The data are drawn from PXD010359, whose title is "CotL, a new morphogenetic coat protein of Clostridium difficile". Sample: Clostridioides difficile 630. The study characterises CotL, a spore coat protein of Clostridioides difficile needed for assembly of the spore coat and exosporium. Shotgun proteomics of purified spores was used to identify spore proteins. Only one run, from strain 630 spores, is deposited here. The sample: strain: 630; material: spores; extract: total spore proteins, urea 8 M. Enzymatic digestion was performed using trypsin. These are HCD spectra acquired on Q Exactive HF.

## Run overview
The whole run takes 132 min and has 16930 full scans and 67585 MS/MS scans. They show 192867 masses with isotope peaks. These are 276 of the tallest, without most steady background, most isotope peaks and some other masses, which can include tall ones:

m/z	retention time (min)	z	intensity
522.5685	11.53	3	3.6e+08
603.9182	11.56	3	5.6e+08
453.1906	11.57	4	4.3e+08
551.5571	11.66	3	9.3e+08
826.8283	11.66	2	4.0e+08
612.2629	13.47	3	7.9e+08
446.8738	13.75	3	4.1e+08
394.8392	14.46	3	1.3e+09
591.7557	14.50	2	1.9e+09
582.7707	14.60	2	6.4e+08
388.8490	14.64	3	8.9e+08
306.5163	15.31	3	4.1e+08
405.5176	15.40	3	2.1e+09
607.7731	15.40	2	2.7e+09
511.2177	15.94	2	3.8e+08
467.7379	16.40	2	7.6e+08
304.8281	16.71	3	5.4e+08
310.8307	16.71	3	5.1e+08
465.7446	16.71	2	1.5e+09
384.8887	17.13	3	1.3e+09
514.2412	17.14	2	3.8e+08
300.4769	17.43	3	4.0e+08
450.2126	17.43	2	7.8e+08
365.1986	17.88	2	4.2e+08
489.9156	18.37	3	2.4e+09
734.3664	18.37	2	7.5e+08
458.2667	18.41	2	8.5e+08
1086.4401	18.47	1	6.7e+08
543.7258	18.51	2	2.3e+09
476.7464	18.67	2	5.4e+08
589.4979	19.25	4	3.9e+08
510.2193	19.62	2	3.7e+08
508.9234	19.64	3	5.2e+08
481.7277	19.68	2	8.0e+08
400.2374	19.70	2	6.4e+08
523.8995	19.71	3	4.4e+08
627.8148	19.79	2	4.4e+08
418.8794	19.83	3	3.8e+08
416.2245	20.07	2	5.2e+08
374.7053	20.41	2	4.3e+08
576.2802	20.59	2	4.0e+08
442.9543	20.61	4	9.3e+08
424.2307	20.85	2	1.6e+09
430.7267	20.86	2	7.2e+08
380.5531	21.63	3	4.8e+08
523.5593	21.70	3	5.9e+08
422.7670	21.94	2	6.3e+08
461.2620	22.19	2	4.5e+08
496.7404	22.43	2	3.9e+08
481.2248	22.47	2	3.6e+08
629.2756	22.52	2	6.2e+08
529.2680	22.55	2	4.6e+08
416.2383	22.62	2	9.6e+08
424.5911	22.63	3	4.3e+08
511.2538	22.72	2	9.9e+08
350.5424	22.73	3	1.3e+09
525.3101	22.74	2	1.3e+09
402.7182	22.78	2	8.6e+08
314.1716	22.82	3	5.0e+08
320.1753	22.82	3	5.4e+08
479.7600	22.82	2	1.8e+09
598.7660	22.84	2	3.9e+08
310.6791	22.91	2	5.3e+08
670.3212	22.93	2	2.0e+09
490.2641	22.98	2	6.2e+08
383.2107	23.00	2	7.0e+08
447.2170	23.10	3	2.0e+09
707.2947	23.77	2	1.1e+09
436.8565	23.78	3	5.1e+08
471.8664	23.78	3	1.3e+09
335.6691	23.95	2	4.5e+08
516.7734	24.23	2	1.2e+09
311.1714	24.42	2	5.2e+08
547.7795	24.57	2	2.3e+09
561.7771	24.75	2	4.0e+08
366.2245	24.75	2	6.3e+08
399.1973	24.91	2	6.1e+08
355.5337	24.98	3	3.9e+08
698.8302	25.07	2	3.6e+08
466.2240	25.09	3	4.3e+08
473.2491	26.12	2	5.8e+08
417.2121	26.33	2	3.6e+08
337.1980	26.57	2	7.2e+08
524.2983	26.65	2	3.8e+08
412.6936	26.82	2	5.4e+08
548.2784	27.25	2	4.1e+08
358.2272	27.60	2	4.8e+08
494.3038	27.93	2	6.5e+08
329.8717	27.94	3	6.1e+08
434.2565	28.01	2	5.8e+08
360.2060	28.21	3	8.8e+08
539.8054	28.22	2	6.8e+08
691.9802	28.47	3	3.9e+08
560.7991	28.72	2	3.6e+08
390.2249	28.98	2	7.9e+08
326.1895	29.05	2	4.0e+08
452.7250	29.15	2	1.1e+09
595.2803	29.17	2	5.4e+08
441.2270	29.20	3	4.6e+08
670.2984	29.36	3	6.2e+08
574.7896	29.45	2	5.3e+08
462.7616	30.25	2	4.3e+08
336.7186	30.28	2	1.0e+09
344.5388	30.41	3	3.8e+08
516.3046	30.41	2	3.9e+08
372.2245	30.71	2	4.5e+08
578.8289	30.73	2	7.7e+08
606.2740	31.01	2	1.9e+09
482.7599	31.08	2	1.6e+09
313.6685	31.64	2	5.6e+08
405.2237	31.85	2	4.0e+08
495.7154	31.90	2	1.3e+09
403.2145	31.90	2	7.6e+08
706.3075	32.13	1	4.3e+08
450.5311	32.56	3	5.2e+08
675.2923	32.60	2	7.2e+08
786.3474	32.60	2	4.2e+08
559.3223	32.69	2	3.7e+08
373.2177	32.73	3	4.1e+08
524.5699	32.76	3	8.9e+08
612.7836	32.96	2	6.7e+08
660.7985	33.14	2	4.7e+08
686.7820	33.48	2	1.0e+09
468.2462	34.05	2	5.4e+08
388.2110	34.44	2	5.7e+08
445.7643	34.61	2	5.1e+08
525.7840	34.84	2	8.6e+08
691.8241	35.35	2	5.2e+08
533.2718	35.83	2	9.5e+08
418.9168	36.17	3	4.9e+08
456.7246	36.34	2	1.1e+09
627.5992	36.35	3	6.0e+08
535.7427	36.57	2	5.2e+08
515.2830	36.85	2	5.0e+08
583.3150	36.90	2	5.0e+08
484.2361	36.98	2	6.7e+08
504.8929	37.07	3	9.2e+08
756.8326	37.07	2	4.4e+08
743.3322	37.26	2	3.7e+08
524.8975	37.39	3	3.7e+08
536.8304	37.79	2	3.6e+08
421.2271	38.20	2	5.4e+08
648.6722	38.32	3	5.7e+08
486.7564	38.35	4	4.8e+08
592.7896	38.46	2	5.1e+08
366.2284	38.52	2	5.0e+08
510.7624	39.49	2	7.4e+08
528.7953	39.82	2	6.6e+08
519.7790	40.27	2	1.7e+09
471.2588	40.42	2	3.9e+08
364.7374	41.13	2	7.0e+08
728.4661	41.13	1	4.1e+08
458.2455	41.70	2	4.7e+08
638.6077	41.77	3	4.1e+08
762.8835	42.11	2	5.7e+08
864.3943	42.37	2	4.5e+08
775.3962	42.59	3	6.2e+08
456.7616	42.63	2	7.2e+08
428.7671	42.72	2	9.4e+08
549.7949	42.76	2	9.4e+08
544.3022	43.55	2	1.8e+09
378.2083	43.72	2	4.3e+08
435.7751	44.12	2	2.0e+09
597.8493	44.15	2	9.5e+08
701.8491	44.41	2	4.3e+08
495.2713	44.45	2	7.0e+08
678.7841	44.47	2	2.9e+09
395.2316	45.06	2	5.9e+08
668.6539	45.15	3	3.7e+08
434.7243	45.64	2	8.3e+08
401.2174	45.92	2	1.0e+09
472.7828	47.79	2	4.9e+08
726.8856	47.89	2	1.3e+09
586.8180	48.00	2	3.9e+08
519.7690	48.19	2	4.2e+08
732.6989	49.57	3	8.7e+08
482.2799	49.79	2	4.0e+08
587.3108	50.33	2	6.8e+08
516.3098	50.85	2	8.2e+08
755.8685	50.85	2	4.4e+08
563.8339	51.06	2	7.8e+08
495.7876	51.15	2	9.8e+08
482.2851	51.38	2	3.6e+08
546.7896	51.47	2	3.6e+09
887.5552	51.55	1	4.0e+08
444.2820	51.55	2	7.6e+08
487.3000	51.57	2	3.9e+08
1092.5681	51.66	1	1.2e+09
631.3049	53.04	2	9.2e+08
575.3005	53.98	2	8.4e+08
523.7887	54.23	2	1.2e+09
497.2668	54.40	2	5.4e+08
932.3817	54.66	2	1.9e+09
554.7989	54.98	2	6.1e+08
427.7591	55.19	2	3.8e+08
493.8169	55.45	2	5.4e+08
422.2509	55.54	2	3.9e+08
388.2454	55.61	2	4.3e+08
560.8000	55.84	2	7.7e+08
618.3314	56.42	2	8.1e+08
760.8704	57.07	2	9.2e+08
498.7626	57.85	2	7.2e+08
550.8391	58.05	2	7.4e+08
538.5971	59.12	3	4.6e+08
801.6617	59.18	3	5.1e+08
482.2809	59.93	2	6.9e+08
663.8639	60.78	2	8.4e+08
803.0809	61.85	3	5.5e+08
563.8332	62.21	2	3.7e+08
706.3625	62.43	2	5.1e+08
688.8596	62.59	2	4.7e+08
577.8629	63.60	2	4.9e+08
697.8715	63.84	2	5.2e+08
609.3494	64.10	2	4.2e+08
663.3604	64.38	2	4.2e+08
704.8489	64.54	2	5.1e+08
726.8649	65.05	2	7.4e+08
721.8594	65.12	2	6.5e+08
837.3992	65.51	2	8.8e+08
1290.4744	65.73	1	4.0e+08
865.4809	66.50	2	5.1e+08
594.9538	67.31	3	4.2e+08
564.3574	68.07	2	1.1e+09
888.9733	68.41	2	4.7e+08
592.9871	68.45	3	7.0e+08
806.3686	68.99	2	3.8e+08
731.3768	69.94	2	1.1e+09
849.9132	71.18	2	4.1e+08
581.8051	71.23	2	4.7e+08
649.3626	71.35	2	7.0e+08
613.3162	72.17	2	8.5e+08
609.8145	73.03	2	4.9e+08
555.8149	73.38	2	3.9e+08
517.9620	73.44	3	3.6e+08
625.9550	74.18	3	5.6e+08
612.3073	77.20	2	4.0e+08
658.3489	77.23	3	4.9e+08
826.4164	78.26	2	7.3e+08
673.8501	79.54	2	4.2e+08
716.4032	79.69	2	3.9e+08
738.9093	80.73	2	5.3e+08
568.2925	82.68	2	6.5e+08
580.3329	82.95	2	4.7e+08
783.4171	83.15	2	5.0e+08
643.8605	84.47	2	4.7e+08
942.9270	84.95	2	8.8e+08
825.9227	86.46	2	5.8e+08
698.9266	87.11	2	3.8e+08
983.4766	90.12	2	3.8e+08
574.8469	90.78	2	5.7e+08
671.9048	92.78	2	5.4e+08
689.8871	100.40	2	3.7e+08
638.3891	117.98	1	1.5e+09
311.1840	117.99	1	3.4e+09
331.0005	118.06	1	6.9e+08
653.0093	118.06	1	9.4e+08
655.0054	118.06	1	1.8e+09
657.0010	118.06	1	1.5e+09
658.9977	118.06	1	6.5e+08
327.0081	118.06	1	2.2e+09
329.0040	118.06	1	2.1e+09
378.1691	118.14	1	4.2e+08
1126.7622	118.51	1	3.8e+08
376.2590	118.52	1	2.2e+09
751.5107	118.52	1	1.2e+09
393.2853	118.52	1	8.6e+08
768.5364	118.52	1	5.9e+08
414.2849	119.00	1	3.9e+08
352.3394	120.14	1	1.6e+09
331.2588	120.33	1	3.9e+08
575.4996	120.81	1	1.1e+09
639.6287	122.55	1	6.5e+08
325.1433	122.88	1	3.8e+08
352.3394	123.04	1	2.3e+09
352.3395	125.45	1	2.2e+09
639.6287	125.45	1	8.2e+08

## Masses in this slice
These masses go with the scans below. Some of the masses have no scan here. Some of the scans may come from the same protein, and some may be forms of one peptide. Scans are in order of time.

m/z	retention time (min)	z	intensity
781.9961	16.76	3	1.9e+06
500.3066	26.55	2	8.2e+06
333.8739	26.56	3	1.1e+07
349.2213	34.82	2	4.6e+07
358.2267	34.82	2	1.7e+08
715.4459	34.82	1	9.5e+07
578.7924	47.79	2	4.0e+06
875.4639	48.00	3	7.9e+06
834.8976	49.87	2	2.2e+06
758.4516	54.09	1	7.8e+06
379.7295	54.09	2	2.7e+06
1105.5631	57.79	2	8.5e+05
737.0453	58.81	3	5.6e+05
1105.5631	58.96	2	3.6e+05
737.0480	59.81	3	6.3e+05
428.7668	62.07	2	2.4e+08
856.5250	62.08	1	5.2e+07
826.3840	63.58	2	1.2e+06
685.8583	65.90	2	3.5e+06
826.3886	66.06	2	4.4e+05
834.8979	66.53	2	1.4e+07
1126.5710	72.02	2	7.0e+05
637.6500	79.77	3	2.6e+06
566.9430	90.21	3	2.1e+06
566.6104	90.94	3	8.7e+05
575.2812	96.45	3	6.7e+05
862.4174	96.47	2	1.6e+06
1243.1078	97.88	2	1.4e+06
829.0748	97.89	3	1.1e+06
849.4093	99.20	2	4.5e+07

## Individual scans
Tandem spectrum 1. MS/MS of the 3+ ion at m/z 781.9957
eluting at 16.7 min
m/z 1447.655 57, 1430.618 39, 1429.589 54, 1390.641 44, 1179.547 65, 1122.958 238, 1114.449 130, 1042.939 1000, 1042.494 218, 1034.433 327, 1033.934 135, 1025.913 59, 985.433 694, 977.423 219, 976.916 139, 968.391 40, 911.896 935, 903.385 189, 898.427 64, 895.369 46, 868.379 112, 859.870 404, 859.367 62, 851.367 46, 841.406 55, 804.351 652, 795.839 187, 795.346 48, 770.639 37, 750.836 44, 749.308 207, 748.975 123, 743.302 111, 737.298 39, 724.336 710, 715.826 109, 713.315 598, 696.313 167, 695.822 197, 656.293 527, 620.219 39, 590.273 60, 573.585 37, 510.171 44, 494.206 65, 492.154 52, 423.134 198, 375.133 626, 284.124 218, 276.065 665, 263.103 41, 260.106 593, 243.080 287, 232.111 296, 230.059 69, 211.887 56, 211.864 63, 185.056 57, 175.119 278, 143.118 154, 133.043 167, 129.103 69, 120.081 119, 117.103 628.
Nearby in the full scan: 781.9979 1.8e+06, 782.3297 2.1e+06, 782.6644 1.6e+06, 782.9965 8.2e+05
Fragment matches:
1042.939	y18++
911.896	y16++
724.336	y13++
985.433	y17++
276.065	int C(cam)D
804.351	y14++
375.133	b3
713.315	y5
260.106	b2
859.870	y15-NH3++
1034.433	y18-NH3++
232.111	a2
175.119	y1
1122.958	y19++
977.423	y17-NH3++ isotope
1042.494	y9
749.308	y19+++ isotope
423.134	int C(cam)DF
695.822	y12++
903.385	y16-NH3++
795.839	y14-NH3++
133.043	imm(C(cam))
976.916	y17-NH3++
1033.934	y18-H2O++
1114.449	y19-NH3++
748.975	y19+++
120.081	imm(F)
868.379	y15++
715.826	y13-NH3++
1179.547	y10
898.427	y7
859.367	y15-H2O++
590.273	y10++
1447.655	y13
841.406	y6
795.346	y14-H2O++
1390.641	y12
263.103	int DF
737.298	b6
1430.618	y13-NH3
Interpretation: VC(cam)DFSQC(cam)GPNHGSGKPSC(cam)H(cam)R
Confidence: low, 45%
Close rivals: VC(cam)DFSQC(cam)GPNHGSGK(cam)PSC(cam)HR - very low, 25%
These differ only in where the modification sits.
From: Exosporium cysteine rich protein (CdeC, Q18AS2), if the peptide is right

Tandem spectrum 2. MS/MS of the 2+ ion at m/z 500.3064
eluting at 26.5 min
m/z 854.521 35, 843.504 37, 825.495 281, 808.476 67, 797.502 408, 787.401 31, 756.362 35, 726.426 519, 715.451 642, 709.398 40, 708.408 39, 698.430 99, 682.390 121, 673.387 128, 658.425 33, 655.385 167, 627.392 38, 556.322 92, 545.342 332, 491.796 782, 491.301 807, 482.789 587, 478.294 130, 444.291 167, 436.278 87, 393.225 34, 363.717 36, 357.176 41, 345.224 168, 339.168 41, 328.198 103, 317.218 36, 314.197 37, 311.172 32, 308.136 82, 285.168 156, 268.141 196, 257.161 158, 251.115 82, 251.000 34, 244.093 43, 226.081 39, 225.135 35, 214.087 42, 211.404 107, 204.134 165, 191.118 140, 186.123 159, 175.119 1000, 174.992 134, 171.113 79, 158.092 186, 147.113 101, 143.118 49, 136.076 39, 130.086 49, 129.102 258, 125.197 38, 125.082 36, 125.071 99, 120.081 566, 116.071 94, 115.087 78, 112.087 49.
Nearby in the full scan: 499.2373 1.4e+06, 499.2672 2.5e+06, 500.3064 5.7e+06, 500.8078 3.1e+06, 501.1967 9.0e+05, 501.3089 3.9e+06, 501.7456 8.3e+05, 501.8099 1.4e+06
Fragment matches:
175.119	y1
491.301	prec-H2O++
491.796	prec-NH3++
715.451	y7
726.426	b7
797.502	a8
545.342	y5
825.495	b8
268.141	b2-NH3
158.092	y1-NH3
345.224	y3
444.291	y4
655.385	b6
257.161	y2-NH3
285.168	b2
328.198	b6++
698.430	a7
556.322	b5
436.278	y8++
171.113	int GL
808.476	b8-NH3
143.118	int GL-CO
112.087	imm(R-NH3)
709.398	b7-NH3
627.392	a6
314.197	a3
363.717	b7++
854.521	y8-NH3
658.425	y6
Interpretation: QRGLTVAVR
Confidence: high, 99%
From: Exosporium cysteine rich protein (CdeC, Q18AS2)

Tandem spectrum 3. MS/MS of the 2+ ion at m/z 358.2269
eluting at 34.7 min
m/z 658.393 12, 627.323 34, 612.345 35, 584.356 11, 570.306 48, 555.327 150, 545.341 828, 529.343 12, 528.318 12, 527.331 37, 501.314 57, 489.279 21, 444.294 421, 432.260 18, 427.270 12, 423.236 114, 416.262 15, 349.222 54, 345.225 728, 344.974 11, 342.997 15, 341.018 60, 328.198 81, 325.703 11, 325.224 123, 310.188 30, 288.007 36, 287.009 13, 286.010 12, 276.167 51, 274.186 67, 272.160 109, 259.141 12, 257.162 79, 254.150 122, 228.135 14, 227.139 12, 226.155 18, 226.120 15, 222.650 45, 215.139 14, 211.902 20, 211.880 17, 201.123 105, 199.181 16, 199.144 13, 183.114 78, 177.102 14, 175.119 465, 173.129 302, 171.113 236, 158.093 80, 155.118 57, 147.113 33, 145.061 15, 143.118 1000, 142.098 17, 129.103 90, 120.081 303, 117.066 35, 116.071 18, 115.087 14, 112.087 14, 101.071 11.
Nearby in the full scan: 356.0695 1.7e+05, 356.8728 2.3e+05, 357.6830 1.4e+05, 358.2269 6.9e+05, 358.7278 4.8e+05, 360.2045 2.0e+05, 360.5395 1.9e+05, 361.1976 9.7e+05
Relative to scan 2, the neutral mass is about 284.16 Da lighter. Shared peaks include that scan's y1, y3, y4 and y5. Shifted by that mass: that scan's b5 to 272.160 (b3 here).
Fragment matches:
143.118	a2
545.341	y5
345.225	y3
175.119	y1
444.294	y4
173.129	int TV-CO
171.113	b2
254.150	b3-H2O
272.160	b3
201.123	int TV
328.198	y3-NH3
158.093	y1-NH3
257.162	y2-NH3
183.114	int TV-H2O
274.186	y2
349.222	prec-H2O++
222.650	y4++
527.331	y5-H2O
112.087	imm(R-NH3)
215.139	int LT
528.318	y5-NH3
427.270	y4-NH3
Interpretation: GLTVAVR
Confidence: fairly high, 90%
From: Exosporium cysteine rich protein (CdeC, Q18AS2)

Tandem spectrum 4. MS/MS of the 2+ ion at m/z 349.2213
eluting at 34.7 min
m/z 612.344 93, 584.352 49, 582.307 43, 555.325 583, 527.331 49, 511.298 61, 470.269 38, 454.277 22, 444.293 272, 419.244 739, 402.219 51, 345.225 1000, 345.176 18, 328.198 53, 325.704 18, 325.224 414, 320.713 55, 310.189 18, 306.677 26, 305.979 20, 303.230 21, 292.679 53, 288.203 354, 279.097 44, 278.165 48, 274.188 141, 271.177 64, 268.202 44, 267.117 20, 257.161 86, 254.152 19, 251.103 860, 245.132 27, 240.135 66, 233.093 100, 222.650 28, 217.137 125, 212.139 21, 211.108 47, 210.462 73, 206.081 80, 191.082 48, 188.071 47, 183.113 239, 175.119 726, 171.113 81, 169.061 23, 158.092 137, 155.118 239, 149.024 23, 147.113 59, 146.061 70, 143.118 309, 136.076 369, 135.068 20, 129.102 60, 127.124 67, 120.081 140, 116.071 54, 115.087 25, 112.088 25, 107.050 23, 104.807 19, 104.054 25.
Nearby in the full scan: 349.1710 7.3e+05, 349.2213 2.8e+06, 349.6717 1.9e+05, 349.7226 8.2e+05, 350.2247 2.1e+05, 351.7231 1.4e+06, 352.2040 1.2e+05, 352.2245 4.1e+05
Compared with scan 3, the neutral mass is about 18.01 Da lighter. Shared peaks include that scan's b2, y1, y2, y3, y4 and y4++. Moved by the same mass: scan 3's b3 to 254.152, y5 to 527.331.
Fragment matches:
345.225	y3
175.119	y1
143.118	a2
444.293	y4
274.188	y2
158.092	y1-NH3
257.161	y2-NH3
171.113	b2
320.713	y6++
328.198	y3-NH3
527.331	y5
222.650	y4++
112.088	imm(R-NH3)
254.152	b3
Interpretation: GLT(-h2o)VAVR
Confidence: fairly high, 90%
From: Exosporium cysteine rich protein (CdeC, Q18AS2)

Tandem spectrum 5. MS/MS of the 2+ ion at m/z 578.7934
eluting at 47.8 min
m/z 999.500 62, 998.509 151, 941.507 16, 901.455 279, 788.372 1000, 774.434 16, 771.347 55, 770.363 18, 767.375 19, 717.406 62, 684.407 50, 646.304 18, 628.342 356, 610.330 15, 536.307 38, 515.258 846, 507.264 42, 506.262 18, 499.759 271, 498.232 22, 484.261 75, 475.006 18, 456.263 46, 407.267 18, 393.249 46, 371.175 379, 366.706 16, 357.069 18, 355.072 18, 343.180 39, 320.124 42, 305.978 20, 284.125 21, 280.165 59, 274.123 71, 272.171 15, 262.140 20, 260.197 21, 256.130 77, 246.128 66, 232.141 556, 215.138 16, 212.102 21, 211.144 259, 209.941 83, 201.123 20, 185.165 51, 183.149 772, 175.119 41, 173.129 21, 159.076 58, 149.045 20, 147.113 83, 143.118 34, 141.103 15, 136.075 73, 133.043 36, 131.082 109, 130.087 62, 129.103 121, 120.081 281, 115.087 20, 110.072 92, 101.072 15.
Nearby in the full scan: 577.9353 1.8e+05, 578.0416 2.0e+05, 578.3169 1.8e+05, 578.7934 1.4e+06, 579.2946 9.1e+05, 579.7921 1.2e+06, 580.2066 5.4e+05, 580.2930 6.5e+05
Fragment matches:
788.372	y7
515.258	y5
183.149	int PI-CO
232.141	y2
371.175	int PIC(cam)
628.342	y6
901.455	y8
499.759	y9++
211.144	int PI
998.509	y9
131.082	a2
256.130	b3
484.261	int PIC(cam)L
274.123	int IC(cam)
246.128	int IC(cam)-CO
159.076	b2
771.347	y7-NH3
175.119	y1
133.043	imm(C(cam))
498.232	y5-NH3
284.125	int PAD
770.363	y7-H2O
610.330	y6-H2O
Interpretation: SAPIC(cam)LPADGR
Confidence: high, 99%
From: Exosporium cysteine rich protein (CdeC, Q18AS2)

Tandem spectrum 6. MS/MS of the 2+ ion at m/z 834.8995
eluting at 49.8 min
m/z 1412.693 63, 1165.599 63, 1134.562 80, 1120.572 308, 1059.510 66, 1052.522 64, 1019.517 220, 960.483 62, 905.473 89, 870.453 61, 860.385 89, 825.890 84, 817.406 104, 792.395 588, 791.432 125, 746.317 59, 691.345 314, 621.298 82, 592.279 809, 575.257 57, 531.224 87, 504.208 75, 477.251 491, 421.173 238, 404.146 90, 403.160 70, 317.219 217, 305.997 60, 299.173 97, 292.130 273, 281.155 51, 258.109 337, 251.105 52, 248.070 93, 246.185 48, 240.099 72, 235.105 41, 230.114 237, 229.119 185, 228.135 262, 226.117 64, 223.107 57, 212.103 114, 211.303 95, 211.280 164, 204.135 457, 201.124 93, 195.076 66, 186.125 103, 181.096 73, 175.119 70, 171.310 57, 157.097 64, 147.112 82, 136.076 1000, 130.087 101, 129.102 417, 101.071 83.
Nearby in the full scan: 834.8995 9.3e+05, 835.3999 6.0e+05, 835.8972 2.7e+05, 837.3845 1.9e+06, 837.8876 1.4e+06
Fragment matches:
136.076	imm(Y)
592.279	y5
792.395	y7
477.251	y4
204.135	y2
129.102	y1-H2O
258.109	b2
691.345	y6
1120.572	y10
292.130	int YQ
228.135	int NL
421.173	b3
230.114	a2
1019.517	y9
317.219	y3
186.125	y2-H2O
130.087	y1-NH3
201.124	int TV
404.146	b3-NH3
860.385	b7-NH3
905.473	y8
531.224	b4-H2O
825.890	prec-H2O++
101.071	a1
147.112	y1
240.099	b2-H2O
403.160	b3-H2O
1059.510	b9-H2O
746.317	b6-H2O
575.257	y5-NH3
Interpretation: QEYQTNLTVDC(cam)IGK
Confidence: high, 99%
From: Exosporium cysteine rich protein (CdeC, Q18AS2)

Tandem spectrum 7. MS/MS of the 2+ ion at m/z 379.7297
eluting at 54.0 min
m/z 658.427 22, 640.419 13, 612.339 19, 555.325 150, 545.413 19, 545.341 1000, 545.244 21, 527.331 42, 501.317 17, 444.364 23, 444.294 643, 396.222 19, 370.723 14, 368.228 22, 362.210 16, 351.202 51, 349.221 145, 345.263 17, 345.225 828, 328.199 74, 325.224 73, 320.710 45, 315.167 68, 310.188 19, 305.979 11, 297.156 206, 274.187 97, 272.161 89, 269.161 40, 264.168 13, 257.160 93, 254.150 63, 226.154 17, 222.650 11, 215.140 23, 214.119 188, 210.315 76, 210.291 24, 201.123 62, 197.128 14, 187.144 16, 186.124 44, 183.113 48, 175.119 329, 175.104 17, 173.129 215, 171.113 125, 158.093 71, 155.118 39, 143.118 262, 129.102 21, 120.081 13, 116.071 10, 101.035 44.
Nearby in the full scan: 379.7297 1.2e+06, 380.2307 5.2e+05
Compared with scan 3, the neutral mass is about 43.01 Da heavier. Recurring here: scan 3's y1, y2, y3, y4, y4++ and y5. Moved by the same mass: that scan's b2 to 214.119, b3 to 315.167.
Fragment matches:
545.341	y5
345.225	y3
444.294	y4
175.119	y1
143.118	int VA-CO
173.129	int TV-CO
297.156	b3-H2O
214.119	b2
171.113	int VA
274.187	y2
257.160	y2-NH3
272.161	int TVA
328.199	y3-NH3
158.093	y1-NH3
315.167	b3
254.150	int TVA-H2O
201.123	int TV
183.113	int TV-H2O
320.710	y6-H2O++
101.035	b1
186.124	a2
527.331	y5-H2O
215.140	int LT
658.427	y6
396.222	b4-H2O
187.144	int LT-CO
197.128	int LT-H2O
370.723	prec-H2O++
264.168	y5-H2O++
640.419	y6-H2O
222.650	y4++
Interpretation: (carb)-GLTVAVR
Confidence: fairly high, 90%
From: Exosporium cysteine rich protein (CdeC, Q18AS2)

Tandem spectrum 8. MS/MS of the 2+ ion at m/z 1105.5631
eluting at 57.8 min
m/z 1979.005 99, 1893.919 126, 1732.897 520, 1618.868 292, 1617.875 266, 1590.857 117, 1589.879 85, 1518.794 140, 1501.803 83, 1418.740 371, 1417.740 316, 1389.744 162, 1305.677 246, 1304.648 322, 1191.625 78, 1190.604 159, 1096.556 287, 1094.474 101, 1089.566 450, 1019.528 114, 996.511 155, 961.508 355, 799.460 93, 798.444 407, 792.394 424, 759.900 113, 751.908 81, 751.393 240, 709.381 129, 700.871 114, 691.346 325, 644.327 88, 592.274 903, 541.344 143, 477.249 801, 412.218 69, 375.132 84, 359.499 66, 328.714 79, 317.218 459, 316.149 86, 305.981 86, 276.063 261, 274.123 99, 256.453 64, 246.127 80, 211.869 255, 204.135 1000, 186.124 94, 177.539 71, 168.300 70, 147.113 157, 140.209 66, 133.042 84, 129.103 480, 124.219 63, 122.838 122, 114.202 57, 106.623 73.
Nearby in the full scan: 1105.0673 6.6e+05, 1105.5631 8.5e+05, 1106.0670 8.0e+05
Fragment matches:
204.135	y2
592.274	y5
477.249	y4
1732.897	b15
129.103	y1-H2O
317.218	y3
1089.566	b9
792.394	y7
798.444	b7
1418.740	b12 isotope
961.508	b8
691.346	y6
1304.648	b11
1417.740	b12
1618.868	b14 isotope
1096.556	prec-NH3++
1617.875	b14
276.063	int DC(cam)
751.393	b13-NH3++
1389.744	a12
1190.604	b10
147.113	y1
541.344	b5
1518.794	b13
709.381	b12++
700.871	b12-NH3++
1019.528	y9
759.900	b13++
274.123	int C(cam)I
186.124	y2-H2O
644.327	b11-NH3++
316.149	int TVD
375.132	int VDC(cam)
133.042	imm(C(cam))
246.127	int C(cam)I-CO
Interpretation: AVTLRQEYQTNLTVDC(cam)IGK as its M+1 isotope
Confidence: high, 99%
From: Exosporium cysteine rich protein (CdeC, Q18AS2)

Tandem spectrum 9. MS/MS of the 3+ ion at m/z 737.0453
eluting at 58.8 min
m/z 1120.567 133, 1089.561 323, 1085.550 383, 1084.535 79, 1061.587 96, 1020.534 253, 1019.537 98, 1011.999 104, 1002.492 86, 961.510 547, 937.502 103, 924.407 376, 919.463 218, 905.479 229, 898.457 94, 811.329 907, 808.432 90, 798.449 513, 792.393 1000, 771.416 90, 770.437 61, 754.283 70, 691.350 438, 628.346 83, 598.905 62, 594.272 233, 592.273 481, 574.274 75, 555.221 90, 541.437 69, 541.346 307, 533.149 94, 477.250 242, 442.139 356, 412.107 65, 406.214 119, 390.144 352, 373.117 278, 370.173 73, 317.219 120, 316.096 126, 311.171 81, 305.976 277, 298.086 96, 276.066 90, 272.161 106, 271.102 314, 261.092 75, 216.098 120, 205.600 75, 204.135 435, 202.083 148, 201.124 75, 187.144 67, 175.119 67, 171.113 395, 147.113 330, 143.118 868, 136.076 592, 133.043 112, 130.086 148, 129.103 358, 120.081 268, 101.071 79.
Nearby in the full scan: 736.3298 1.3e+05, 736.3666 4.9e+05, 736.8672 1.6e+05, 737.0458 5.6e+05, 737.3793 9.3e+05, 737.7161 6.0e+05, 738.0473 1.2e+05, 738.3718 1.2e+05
Against scan 6, the neutral mass is about 540.33 Da heavier. The peaks in common include scan 6's y2, y3, y4, y5, y6, y7, y8 and y10. Shifted by that mass: that scan's b2 to 798.449 (b7 here), b3 to 961.510 (b8 here).
Fragment matches:
792.393	y7
143.118	a2
136.076	imm(Y)
961.510	b8
798.449	b7
592.273	y5
691.350	y6
204.135	y2
171.113	b2
129.103	y1-H2O
147.113	y1
1089.561	b9
541.346	b5
477.250	y4
905.479	y8
130.086	y1-NH3
1120.567	y10
317.219	y3
216.098	int TN
133.043	imm(C(cam))
272.161	b3
276.066	int DC(cam)
1002.492	y9-NH3
101.071	imm(Q)
201.124	int VT
Interpretation: AVTLRQEYQTNLTVDC(cam)IGK
Confidence: high, 99%
From: Exosporium cysteine rich protein (CdeC, Q18AS2)
Probable second peptide in the scan: C(cam)TAGC(cam)IGC(cam)GMC(cam)VK (2+), giving b4 390.144, y3 406.214, y5 594.272, y7 811.329, y8 924.407

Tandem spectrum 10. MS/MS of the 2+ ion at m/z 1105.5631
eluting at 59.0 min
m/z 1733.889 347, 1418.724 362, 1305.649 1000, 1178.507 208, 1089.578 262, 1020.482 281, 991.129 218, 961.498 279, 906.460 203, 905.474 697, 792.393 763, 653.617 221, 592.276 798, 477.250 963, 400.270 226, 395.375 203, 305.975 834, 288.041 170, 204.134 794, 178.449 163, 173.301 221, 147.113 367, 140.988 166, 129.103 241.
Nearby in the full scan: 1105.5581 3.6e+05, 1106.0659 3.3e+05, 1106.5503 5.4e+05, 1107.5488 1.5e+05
Compared with scan 9, this peptide measures about 1.00 Da heavier. Shared peaks include scan 9's b8, b9, y1, y2, y4, y5, y7 and y8.
Fragment matches:
1305.649	b11
477.250	y4
592.276	y5
204.134	y2
792.393	y7
905.474	y8
147.113	y1
1418.724	b12
1733.889	b15
961.498	b8
1089.578	b9
129.103	y1-H2O
Interpretation: AVTLRQEYQTN(deam)LTVDC(cam)IGK
Confidence: fairly high, 90%
From: Exosporium cysteine rich protein (CdeC, Q18AS2)

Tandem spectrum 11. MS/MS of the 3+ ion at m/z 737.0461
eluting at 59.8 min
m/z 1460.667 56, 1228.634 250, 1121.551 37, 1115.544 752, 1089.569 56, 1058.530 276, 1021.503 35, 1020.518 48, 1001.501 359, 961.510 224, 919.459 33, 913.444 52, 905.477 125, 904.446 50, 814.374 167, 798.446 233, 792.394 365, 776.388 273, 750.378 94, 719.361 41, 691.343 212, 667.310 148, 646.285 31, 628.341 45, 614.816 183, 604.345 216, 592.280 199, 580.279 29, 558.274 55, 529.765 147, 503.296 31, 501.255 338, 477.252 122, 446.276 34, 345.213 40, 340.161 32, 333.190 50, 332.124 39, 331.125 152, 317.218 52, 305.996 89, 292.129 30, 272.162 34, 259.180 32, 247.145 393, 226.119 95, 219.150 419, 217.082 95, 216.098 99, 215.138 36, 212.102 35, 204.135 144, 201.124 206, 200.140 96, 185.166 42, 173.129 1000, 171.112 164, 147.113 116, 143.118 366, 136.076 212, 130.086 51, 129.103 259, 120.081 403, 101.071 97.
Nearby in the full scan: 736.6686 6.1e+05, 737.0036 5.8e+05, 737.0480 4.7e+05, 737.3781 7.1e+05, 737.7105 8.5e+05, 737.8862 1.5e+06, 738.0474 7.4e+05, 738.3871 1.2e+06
The same precursor as scan 9. Shared peaks include scan 9's y1, y2, y3, y4, y5, y6, y7 and y8.
Fragment matches:
143.118	a2
792.394	y7
1001.501	y9-H2O
501.255	y9-H2O++
129.103	y1-H2O
798.446	b7
961.510	b8
136.076	imm(Y)
691.343	y6
592.280	y5
171.112	b2
204.135	y2
905.477	y8
477.252	y4
147.113	y1
101.071	imm(Q)
1089.569	b9
317.218	y3
130.086	y1-NH3
904.446	y15-NH3++
272.162	b3
Interpretation: AVTLRQEYQTNLTVDC(cam)IGK
Confidence: high, 99%
From: Exosporium cysteine rich protein (CdeC, Q18AS2)
Probable second peptide in the scan: FVIGGPQGDTGLTGR (2+), giving b2 247.145, y3 333.190, y4 446.276, y5 503.296, y6 604.345, y8 776.388, y11 1058.530, y12 1115.544, y13 1228.634

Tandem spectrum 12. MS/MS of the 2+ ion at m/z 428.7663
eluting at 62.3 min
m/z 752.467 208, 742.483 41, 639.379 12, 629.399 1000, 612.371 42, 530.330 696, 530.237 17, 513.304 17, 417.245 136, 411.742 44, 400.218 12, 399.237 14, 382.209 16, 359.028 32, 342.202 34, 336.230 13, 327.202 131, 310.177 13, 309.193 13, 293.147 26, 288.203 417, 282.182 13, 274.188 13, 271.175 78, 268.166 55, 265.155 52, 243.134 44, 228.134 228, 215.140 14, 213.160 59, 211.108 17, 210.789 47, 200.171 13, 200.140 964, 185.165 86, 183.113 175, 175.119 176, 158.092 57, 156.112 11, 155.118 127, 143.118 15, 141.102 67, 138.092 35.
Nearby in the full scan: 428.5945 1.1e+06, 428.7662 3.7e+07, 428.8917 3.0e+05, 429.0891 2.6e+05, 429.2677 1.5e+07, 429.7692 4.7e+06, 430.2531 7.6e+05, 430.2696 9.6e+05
Fragment matches:
629.399	y5
200.140	a2
530.330	y4
288.203	y2
228.134	b2
175.119	y1
417.245	y3
327.202	b3
185.165	int LV-CO
271.175	y2-NH3
213.160	int LV
158.092	y1-NH3
243.134	int LE
612.371	y5-NH3
742.483	y6
342.202	int VLE
513.304	y4-NH3
211.108	b2-NH3
215.140	int LE-CO
399.237	y3-H2O
310.177	b3-NH3
309.193	b3-H2O
400.218	y3-NH3
Interpretation: NLVLELR
Confidence: high, 99%
From: Exosporium cysteine rich protein (CdeC, Q18AS2)

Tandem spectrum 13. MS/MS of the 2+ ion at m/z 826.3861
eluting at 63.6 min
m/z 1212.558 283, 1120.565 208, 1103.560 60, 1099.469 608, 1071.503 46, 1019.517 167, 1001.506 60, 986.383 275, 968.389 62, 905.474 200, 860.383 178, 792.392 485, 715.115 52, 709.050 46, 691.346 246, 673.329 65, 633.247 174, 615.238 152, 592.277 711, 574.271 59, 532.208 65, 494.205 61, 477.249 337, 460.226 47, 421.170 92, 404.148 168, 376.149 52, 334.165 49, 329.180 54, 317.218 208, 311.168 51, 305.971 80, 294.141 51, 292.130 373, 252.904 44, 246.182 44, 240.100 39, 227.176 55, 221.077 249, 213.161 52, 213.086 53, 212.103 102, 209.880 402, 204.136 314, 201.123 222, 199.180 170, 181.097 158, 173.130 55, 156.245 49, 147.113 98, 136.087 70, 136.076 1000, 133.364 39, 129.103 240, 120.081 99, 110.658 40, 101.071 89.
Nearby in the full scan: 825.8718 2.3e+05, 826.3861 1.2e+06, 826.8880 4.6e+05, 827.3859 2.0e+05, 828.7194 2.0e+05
Against scan 6, this peptide measures about 17.03 Da lighter. Shared peaks include scan 6's y3, y4, y5, y6, y7, y8, y9 and y10. Moved by the same mass: that scan's b3 to 404.148.
Fragment matches:
136.076	imm(Y)
592.277	y5
792.392	y7
292.130	int YQ
477.249	y4
204.136	y2
691.346	y6
129.103	y1-H2O
201.123	int TV
1120.565	y10
317.218	y3
905.474	y8
860.383	b7
633.247	b5
404.148	b3
1019.517	y9
615.238	b5-H2O
147.113	y1
421.170	int EYQ
101.071	imm(Q)
673.329	y6-H2O
532.208	b4
1001.506	y9-H2O
574.271	y5-H2O
173.130	int TV-CO
329.180	int TNL
213.086	a2
376.149	a3
460.226	y4-NH3
Interpretation: (pyro)-QEYQTNLTVDC(cam)IGK
Confidence: high, 99%
From: Exosporium cysteine rich protein (CdeC, Q18AS2)

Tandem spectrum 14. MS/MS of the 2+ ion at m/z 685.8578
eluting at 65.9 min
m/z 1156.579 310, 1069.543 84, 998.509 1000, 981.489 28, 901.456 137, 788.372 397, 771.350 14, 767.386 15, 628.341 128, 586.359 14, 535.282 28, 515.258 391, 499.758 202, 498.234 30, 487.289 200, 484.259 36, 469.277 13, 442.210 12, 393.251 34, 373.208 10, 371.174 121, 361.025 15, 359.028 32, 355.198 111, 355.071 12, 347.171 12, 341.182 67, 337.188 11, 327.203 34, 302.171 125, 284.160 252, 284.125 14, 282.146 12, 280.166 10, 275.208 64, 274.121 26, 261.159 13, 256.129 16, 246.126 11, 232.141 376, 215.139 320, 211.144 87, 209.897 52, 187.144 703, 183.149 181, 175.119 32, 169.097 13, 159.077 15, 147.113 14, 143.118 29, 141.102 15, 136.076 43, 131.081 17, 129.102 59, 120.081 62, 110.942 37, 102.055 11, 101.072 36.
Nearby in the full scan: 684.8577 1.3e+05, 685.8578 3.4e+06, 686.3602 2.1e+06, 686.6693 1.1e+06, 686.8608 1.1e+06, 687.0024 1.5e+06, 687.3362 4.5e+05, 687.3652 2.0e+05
Compared with scan 5, this peptide measures about 214.13 Da heavier. Recurring here: that scan's y1, y2, y5, y6, y7, y8, y9 and y9++. Moved by the same mass: that scan's b2 to 373.208 (b4 here).
Fragment matches:
998.509	y9
187.144	a2
788.372	y7
515.258	y5
232.141	y2
215.139	b2
1156.579	y11
284.160	b3-H2O
499.758	y9++
183.149	int PI-CO
901.456	y8
628.341	y6
302.171	b3
371.174	int PIC(cam)
355.198	b4-H2O
211.144	int PI
1069.543	y10
484.259	int PIC(cam)L
175.119	y1
498.234	y5-NH3
535.282	y10++
981.489	y9-NH3
274.121	int IC(cam)
131.081	int SA-CO
256.129	int SAP
159.077	int SA
141.102	int AP-CO
771.350	y7-NH3
284.125	int PAD
169.097	int AP
442.210	int APIC(cam)
347.171	y3
246.126	int IC(cam)-CO
373.208	b4
Interpretation: TLSAPIC(cam)LPADGR
Confidence: high, 99%
From: Exosporium cysteine rich protein (CdeC, Q18AS2)

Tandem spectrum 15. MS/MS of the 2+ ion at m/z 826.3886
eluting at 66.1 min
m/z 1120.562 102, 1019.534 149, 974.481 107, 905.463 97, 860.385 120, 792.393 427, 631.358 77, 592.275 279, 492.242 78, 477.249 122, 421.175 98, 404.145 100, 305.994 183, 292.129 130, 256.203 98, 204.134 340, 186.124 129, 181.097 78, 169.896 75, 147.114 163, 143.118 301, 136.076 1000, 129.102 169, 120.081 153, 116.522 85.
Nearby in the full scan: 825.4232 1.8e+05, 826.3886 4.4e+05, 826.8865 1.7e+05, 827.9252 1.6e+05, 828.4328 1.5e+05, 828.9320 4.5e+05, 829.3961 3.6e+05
Same precursor as scan 13, but 2 min later. The peaks in common include that scan's y1, y2, y4, y5, y7, y8, y9 and y10.
Fragment matches:
136.076	imm(Y)
792.393	y7
204.134	y2
592.275	y5
129.102	y1-H2O
147.114	y1
1019.534	y9
292.129	int YQ
186.124	y2-H2O
477.249	y4
860.385	b7
1120.562	y10
404.145	b3
421.175	int EYQ
905.463	y8
Interpretation: (pyro)-QEYQTNLTVDC(cam)IGK
Confidence: high, 99%
From: Exosporium cysteine rich protein (CdeC, Q18AS2)

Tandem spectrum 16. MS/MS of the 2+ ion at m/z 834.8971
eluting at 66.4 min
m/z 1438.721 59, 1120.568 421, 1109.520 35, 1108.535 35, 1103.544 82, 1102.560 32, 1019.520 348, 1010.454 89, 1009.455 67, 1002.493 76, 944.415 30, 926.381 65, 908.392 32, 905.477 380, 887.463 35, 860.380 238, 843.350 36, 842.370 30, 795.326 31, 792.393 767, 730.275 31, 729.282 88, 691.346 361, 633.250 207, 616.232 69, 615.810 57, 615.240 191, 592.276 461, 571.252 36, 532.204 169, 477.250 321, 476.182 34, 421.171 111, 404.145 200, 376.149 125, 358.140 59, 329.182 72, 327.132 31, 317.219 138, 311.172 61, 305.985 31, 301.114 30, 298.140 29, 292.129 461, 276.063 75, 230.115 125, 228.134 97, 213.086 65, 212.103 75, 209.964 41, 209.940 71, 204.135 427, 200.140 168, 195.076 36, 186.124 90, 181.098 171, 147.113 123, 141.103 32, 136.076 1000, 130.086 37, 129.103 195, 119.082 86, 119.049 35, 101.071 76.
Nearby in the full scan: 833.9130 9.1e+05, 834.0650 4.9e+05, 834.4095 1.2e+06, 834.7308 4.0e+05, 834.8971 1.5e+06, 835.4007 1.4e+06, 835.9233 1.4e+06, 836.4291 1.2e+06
The same precursor as scan 6, but 17 min later. The peaks in common include scan 6's y3, y4, y5, y6, y7, y8, y9 and y10.
Fragment matches:
136.076	imm(Y)
792.393	y7
292.129	int YQ
592.276	y5
204.135	y2
1120.568	y10
905.477	y8
691.346	y6
1019.520	y9
477.250	y4
860.380	b7-NH3
633.250	b5-NH3
404.145	b3-NH3
129.103	y1-H2O
532.204	b4-NH3
200.140	int NL-CO
317.219	y3
230.115	a2
147.113	y1
421.171	b3
228.134	int NL
186.124	y2-H2O
1103.544	y10-NH3
101.071	a1
1002.493	y9-NH3
276.063	int DC(cam)
329.182	int TNL
311.172	int TNL-H2O
615.810	y11-H2O++
130.086	y1-NH3
887.463	y8-H2O
476.182	int TVDC(cam)
1102.560	y10-H2O
Interpretation: QEYQTNLTVDC(cam)IGK
Confidence: high, 98%
From: Exosporium cysteine rich protein (CdeC, Q18AS2)

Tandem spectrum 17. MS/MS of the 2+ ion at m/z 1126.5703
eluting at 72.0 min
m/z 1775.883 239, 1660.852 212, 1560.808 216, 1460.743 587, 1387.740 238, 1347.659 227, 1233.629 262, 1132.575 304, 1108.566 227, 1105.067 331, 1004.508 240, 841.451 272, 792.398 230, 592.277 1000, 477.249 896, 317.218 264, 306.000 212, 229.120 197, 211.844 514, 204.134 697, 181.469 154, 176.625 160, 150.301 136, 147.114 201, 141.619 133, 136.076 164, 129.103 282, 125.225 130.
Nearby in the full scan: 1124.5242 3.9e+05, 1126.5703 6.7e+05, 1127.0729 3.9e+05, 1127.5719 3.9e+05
Relative to scan 11, this peptide measures about 43.01 Da heavier. The peaks in common include that scan's y1, y2, y3, y4, y5 and y7. Shifted by that mass: scan 11's b7 to 841.451, b8 to 1004.508, b9 to 1132.575.
Fragment matches:
592.277	y5
477.249	y4
204.134	y2
1460.743	b12
1132.575	b9
129.103	y1-H2O
841.451	b7
317.218	y3
1233.629	b10
1004.508	b8
1775.883	b15
792.398	y7
1347.659	b11
1660.852	b14
147.114	y1
136.076	imm(Y)
Interpretation: (carb)-AVTLRQEYQTNLTVDC(cam)IGK
Confidence: low, 50%
From: Exosporium cysteine rich protein (CdeC, Q18AS2), if the peptide is right

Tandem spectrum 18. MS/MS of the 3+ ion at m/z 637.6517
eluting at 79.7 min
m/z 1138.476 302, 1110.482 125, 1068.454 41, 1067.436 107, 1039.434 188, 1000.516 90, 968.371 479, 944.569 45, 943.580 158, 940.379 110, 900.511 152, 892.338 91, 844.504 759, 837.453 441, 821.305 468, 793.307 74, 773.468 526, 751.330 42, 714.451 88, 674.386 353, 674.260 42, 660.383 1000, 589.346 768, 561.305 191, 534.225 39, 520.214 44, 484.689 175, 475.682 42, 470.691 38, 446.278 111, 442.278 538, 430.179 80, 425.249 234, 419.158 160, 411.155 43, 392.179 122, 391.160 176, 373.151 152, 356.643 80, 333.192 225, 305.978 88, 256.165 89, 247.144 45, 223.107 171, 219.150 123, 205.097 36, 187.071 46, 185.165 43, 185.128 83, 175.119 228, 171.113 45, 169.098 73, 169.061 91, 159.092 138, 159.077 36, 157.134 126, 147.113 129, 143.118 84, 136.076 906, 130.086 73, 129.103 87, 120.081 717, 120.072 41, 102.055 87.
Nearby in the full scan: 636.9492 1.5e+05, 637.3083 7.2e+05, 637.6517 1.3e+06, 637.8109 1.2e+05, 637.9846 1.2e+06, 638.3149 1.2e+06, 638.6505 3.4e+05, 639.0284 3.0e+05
Fragment matches:
660.383	y6
589.346	y5
844.504	y8
120.081	imm(F)
442.278	y4
773.468	y7
968.371	b8
821.305	b7
1138.476	b10
425.249	y4-NH3
175.119	y1
484.689	b8++
943.580	y9
157.134	int AL-CO
1110.482	a10
219.150	int FV-CO
940.379	a8
1067.436	b9
256.165	int ALA
102.055	imm(E)
143.118	int VA-CO
185.128	int AL
793.307	a7
169.098	int PA
247.144	int FV
171.113	int VA
411.155	b7++
475.682	b8-H2O++
534.225	b9++
Interpretation: GRC(cam)GC(cam)TEFVALAFPAVR
Confidence: high, 99%
From: Exosporium cysteine rich protein (CdeC, Q18AS2)

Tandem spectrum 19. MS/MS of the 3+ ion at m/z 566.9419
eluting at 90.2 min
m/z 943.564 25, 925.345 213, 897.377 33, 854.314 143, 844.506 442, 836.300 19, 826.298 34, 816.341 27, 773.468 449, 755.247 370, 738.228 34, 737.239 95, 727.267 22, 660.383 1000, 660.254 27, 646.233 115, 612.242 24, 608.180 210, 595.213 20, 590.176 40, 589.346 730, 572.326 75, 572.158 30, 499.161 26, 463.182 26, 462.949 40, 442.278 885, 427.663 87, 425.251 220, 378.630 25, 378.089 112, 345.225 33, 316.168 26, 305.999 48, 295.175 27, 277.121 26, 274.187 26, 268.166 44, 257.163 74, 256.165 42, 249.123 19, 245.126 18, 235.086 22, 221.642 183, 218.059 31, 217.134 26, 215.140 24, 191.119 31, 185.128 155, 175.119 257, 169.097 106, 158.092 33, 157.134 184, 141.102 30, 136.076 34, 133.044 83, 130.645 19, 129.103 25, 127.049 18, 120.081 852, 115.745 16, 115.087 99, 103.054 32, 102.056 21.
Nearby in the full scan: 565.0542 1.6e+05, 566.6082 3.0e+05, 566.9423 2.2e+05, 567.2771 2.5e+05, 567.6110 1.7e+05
Fragment matches:
660.383	y6
442.278	y4
120.081	imm(F)
589.346	y5
773.468	y7
844.506	y8
755.247	b6
175.119	y1
425.251	y4-NH3
925.345	b8
608.180	b5
157.134	int AL-CO
221.642	y4++
185.128	int AL
854.314	b7
378.089	b3
169.097	int PA
737.239	b6-H2O
133.044	a1
572.326	y5-NH3
257.163	y2-NH3
268.166	int PAV
256.165	int ALA
590.176	b5-H2O
345.225	y3
158.092	y1-NH3
218.059	b2
141.102	int PA-CO
295.175	y5++
316.168	int AFP
274.187	y2
277.121	int EF
943.564	y9
102.056	imm(E)
836.300	b7-H2O
249.123	int EF-CO
Interpretation: C(cam)GC(cam)TEFVALAFPAVR as its M+1 isotope
Confidence: high, 99%
From: Exosporium cysteine rich protein (CdeC, Q18AS2)

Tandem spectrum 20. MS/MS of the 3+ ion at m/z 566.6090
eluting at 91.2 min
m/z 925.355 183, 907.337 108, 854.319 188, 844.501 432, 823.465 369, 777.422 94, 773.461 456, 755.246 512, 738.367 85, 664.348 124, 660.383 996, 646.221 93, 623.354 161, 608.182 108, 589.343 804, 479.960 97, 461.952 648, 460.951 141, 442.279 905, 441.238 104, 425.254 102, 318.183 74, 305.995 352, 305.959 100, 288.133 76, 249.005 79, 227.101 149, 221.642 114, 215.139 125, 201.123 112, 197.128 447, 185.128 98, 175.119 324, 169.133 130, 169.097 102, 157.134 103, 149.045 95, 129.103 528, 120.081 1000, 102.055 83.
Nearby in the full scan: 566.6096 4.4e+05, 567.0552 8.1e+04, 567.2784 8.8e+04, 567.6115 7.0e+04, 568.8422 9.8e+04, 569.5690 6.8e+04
Compared with scan 18, the neutral mass is about 213.13 Da lighter. Recurring here: scan 18's y1, y4, y5, y6, y7 and y8. Shifted by that mass: scan 18's b7 to 608.182 (b5 here), b8 to 755.246 (b6 here), b9 to 854.319 (b7 here), b10 to 925.355 (b8 here).
Fragment matches:
120.081	imm(F)
660.383	y6
442.279	y4
589.343	y5
755.246	b6
773.461	y7
844.501	y8
175.119	y1
854.319	b7
925.355	b8
221.642	y4++
907.337	b8-H2O
608.182	b5
157.134	int AL-CO
425.254	y4-NH3
169.097	int PA
185.128	int AL
102.055	imm(E)
318.183	int FVA
Interpretation: C(cam)GC(cam)TEFVALAFPAVR
Confidence: high, 99%
From: Exosporium cysteine rich protein (CdeC, Q18AS2)

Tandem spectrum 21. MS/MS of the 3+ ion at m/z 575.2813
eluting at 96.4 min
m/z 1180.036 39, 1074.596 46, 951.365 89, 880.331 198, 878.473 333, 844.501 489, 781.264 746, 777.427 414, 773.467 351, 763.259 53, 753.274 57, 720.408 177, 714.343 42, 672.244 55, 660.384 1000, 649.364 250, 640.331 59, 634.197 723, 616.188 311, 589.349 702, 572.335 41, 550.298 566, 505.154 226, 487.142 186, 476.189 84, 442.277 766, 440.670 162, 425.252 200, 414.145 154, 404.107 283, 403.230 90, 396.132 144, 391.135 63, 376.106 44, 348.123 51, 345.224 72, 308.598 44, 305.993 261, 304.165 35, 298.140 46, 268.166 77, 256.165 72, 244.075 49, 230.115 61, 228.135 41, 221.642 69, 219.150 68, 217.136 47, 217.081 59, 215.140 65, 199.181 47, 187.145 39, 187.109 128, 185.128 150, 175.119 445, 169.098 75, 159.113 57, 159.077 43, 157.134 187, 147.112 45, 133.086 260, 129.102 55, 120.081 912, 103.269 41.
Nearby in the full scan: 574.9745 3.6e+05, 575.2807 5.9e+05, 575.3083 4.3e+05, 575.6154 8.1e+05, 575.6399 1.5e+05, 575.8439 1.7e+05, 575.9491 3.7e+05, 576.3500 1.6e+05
Relative to scan 20, the neutral mass is about 26.02 Da heavier. Shared peaks include that scan's y1, y4, y4++, y5, y6, y7 and y8. Moved by the same mass: that scan's b5 to 634.197, b6 to 781.264, b7 to 880.331, b8 to 951.365.
Fragment matches:
660.384	y6
120.081	imm(F)
442.277	y4
781.264	b6
634.197	b5
589.349	y5
844.501	y8
175.119	y1
773.467	y7
616.188	b5-H2O
404.107	b3
505.154	b4
425.252	y4-NH3
880.331	b7
157.134	int AL-CO
487.142	b4-H2O
185.128	int AL
951.365	b8
268.166	int PAV
169.098	int PA
256.165	int ALA
345.224	y3
221.642	y4++
753.274	a6
763.259	b6-H2O
244.075	b2
376.106	a3
Interpretation: (+26)-C(cam)GC(cam)TEFVALAFPAVR
Confidence: fairly high, 85%
From: Exosporium cysteine rich protein (CdeC, Q18AS2)

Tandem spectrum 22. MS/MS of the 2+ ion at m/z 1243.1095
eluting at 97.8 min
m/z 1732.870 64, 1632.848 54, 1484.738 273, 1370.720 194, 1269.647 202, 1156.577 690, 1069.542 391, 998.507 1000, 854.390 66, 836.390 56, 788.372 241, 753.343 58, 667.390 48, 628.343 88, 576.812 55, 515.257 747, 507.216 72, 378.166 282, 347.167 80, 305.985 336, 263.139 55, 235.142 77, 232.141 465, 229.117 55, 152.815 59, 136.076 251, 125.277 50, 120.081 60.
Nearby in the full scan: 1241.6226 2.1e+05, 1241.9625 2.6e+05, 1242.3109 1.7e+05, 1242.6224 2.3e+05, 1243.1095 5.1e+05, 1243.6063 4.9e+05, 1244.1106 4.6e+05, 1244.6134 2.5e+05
Relative to scan 14, the neutral mass is about 1114.50 Da heavier. Recurring here: that scan's y2, y3, y5, y6, y7, y9, y10 and y11.
Fragment matches:
998.507	y9
515.257	y5
1156.577	y11
232.141	y2
1069.542	y10
378.166	b3
1484.738	y14
136.076	imm(Y)
788.372	y7
1269.647	y12
1370.720	y13
628.343	y6
347.167	y3
235.142	int YV-CO
854.390	b7
1732.870	y16
120.081	imm(F)
753.343	b6
836.390	b7-H2O
229.117	int VE
263.139	int YV
Interpretation: VDYVEFTFNTLSAPIC(cam)LPADGR
Confidence: high, 99%
From: Exosporium cysteine rich protein (CdeC, Q18AS2)

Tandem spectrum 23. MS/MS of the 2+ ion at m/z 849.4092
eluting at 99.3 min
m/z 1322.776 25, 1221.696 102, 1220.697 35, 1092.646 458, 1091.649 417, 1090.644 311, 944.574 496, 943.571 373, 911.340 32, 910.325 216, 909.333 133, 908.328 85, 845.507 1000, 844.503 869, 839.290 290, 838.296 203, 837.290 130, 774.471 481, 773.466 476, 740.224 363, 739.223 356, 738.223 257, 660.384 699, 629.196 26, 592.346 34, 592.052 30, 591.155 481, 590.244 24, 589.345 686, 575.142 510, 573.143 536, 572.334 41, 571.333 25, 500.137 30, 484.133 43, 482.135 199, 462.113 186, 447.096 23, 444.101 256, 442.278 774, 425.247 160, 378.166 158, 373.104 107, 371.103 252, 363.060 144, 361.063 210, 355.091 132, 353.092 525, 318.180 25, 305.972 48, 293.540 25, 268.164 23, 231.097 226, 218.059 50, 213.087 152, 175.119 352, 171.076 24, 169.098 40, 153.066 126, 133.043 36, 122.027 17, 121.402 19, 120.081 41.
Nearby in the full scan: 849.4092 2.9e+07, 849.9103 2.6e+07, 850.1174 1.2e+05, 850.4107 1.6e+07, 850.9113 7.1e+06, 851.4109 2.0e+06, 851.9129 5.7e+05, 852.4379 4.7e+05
Same neutral mass as scan 20, at another charge, but 8 min later. Shared peaks include scan 20's y1, y4, y5, y6, y7 and y8.
Fragment matches:
844.503	y8
442.278	y4
660.384	y6
589.345	y5
773.466	y7
1092.646	y10 2nd isotope
1091.649	y10 isotope
943.571	y9
175.119	y1
1090.644	y10
425.247	y4-NH3
378.166	int TEF
218.059	b2
120.081	imm(F)
133.043	a1
318.180	int FVA
268.164	int PAV
Interpretation: C(cam)GC(cam)TEFVALAFPAVR
Confidence: high, 99%
From: Exosporium cysteine rich protein (CdeC, Q18AS2)

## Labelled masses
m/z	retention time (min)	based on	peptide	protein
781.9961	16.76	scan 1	VC(cam)DFSQC(cam)GPNHGSGKPSC(cam)H(cam)R (only a guess)	CdeC, if the peptide is right
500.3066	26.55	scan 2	QRGLTVAVR	CdeC
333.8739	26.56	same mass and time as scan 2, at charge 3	QRGLTVAVR	CdeC
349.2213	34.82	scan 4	GLT(-h2o)VAVR	CdeC
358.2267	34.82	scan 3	GLTVAVR	CdeC
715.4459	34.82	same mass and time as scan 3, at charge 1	GLTVAVR	CdeC
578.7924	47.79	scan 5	SAPIC(cam)LPADGR	CdeC
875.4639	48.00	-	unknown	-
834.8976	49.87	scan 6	QEYQTNLTVDC(cam)IGK	CdeC
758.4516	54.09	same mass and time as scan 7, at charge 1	(carb)-GLTVAVR	CdeC
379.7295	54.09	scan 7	(carb)-GLTVAVR	CdeC
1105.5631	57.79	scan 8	AVTLRQEYQTNLTVDC(cam)IGK as its M+1 isotope	CdeC
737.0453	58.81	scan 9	AVTLRQEYQTNLTVDC(cam)IGK	CdeC
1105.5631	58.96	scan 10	AVTLRQEYQTN(deam)LTVDC(cam)IGK	CdeC
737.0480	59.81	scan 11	AVTLRQEYQTNLTVDC(cam)IGK	CdeC
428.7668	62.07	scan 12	NLVLELR	CdeC
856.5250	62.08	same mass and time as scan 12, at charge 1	NLVLELR	CdeC
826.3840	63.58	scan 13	(pyro)-QEYQTNLTVDC(cam)IGK	CdeC
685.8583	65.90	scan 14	TLSAPIC(cam)LPADGR	CdeC
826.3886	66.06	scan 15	(pyro)-QEYQTNLTVDC(cam)IGK	CdeC
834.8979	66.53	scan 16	QEYQTNLTVDC(cam)IGK	CdeC
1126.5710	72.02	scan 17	(carb)-AVTLRQEYQTNLTVDC(cam)IGK (uncertain)	CdeC, if the peptide is right
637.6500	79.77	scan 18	GRC(cam)GC(cam)TEFVALAFPAVR	CdeC
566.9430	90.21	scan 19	C(cam)GC(cam)TEFVALAFPAVR as its M+1 isotope	CdeC
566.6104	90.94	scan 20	C(cam)GC(cam)TEFVALAFPAVR	CdeC
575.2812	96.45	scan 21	(+26)-C(cam)GC(cam)TEFVALAFPAVR	CdeC
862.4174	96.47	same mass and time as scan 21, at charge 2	(+26)-C(cam)GC(cam)TEFVALAFPAVR	CdeC
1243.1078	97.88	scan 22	VDYVEFTFNTLSAPIC(cam)LPADGR	CdeC
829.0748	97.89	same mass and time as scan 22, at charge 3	VDYVEFTFNTLSAPIC(cam)LPADGR	CdeC
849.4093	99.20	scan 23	C(cam)GC(cam)TEFVALAFPAVR	CdeC

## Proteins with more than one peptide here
- Scans 2, 3, 4, 5, 6, 7, 8, 9, 10, 11, 12, 13, 14, 15, 16, 18, 19, 20, 21, 22 and 23: 10 peptides of Exosporium cysteine rich protein (CdeC, Q18AS2). These scans cover residues 244-276 and 285-325 of its 405 residues. Scans 1 and 17 may belong here too.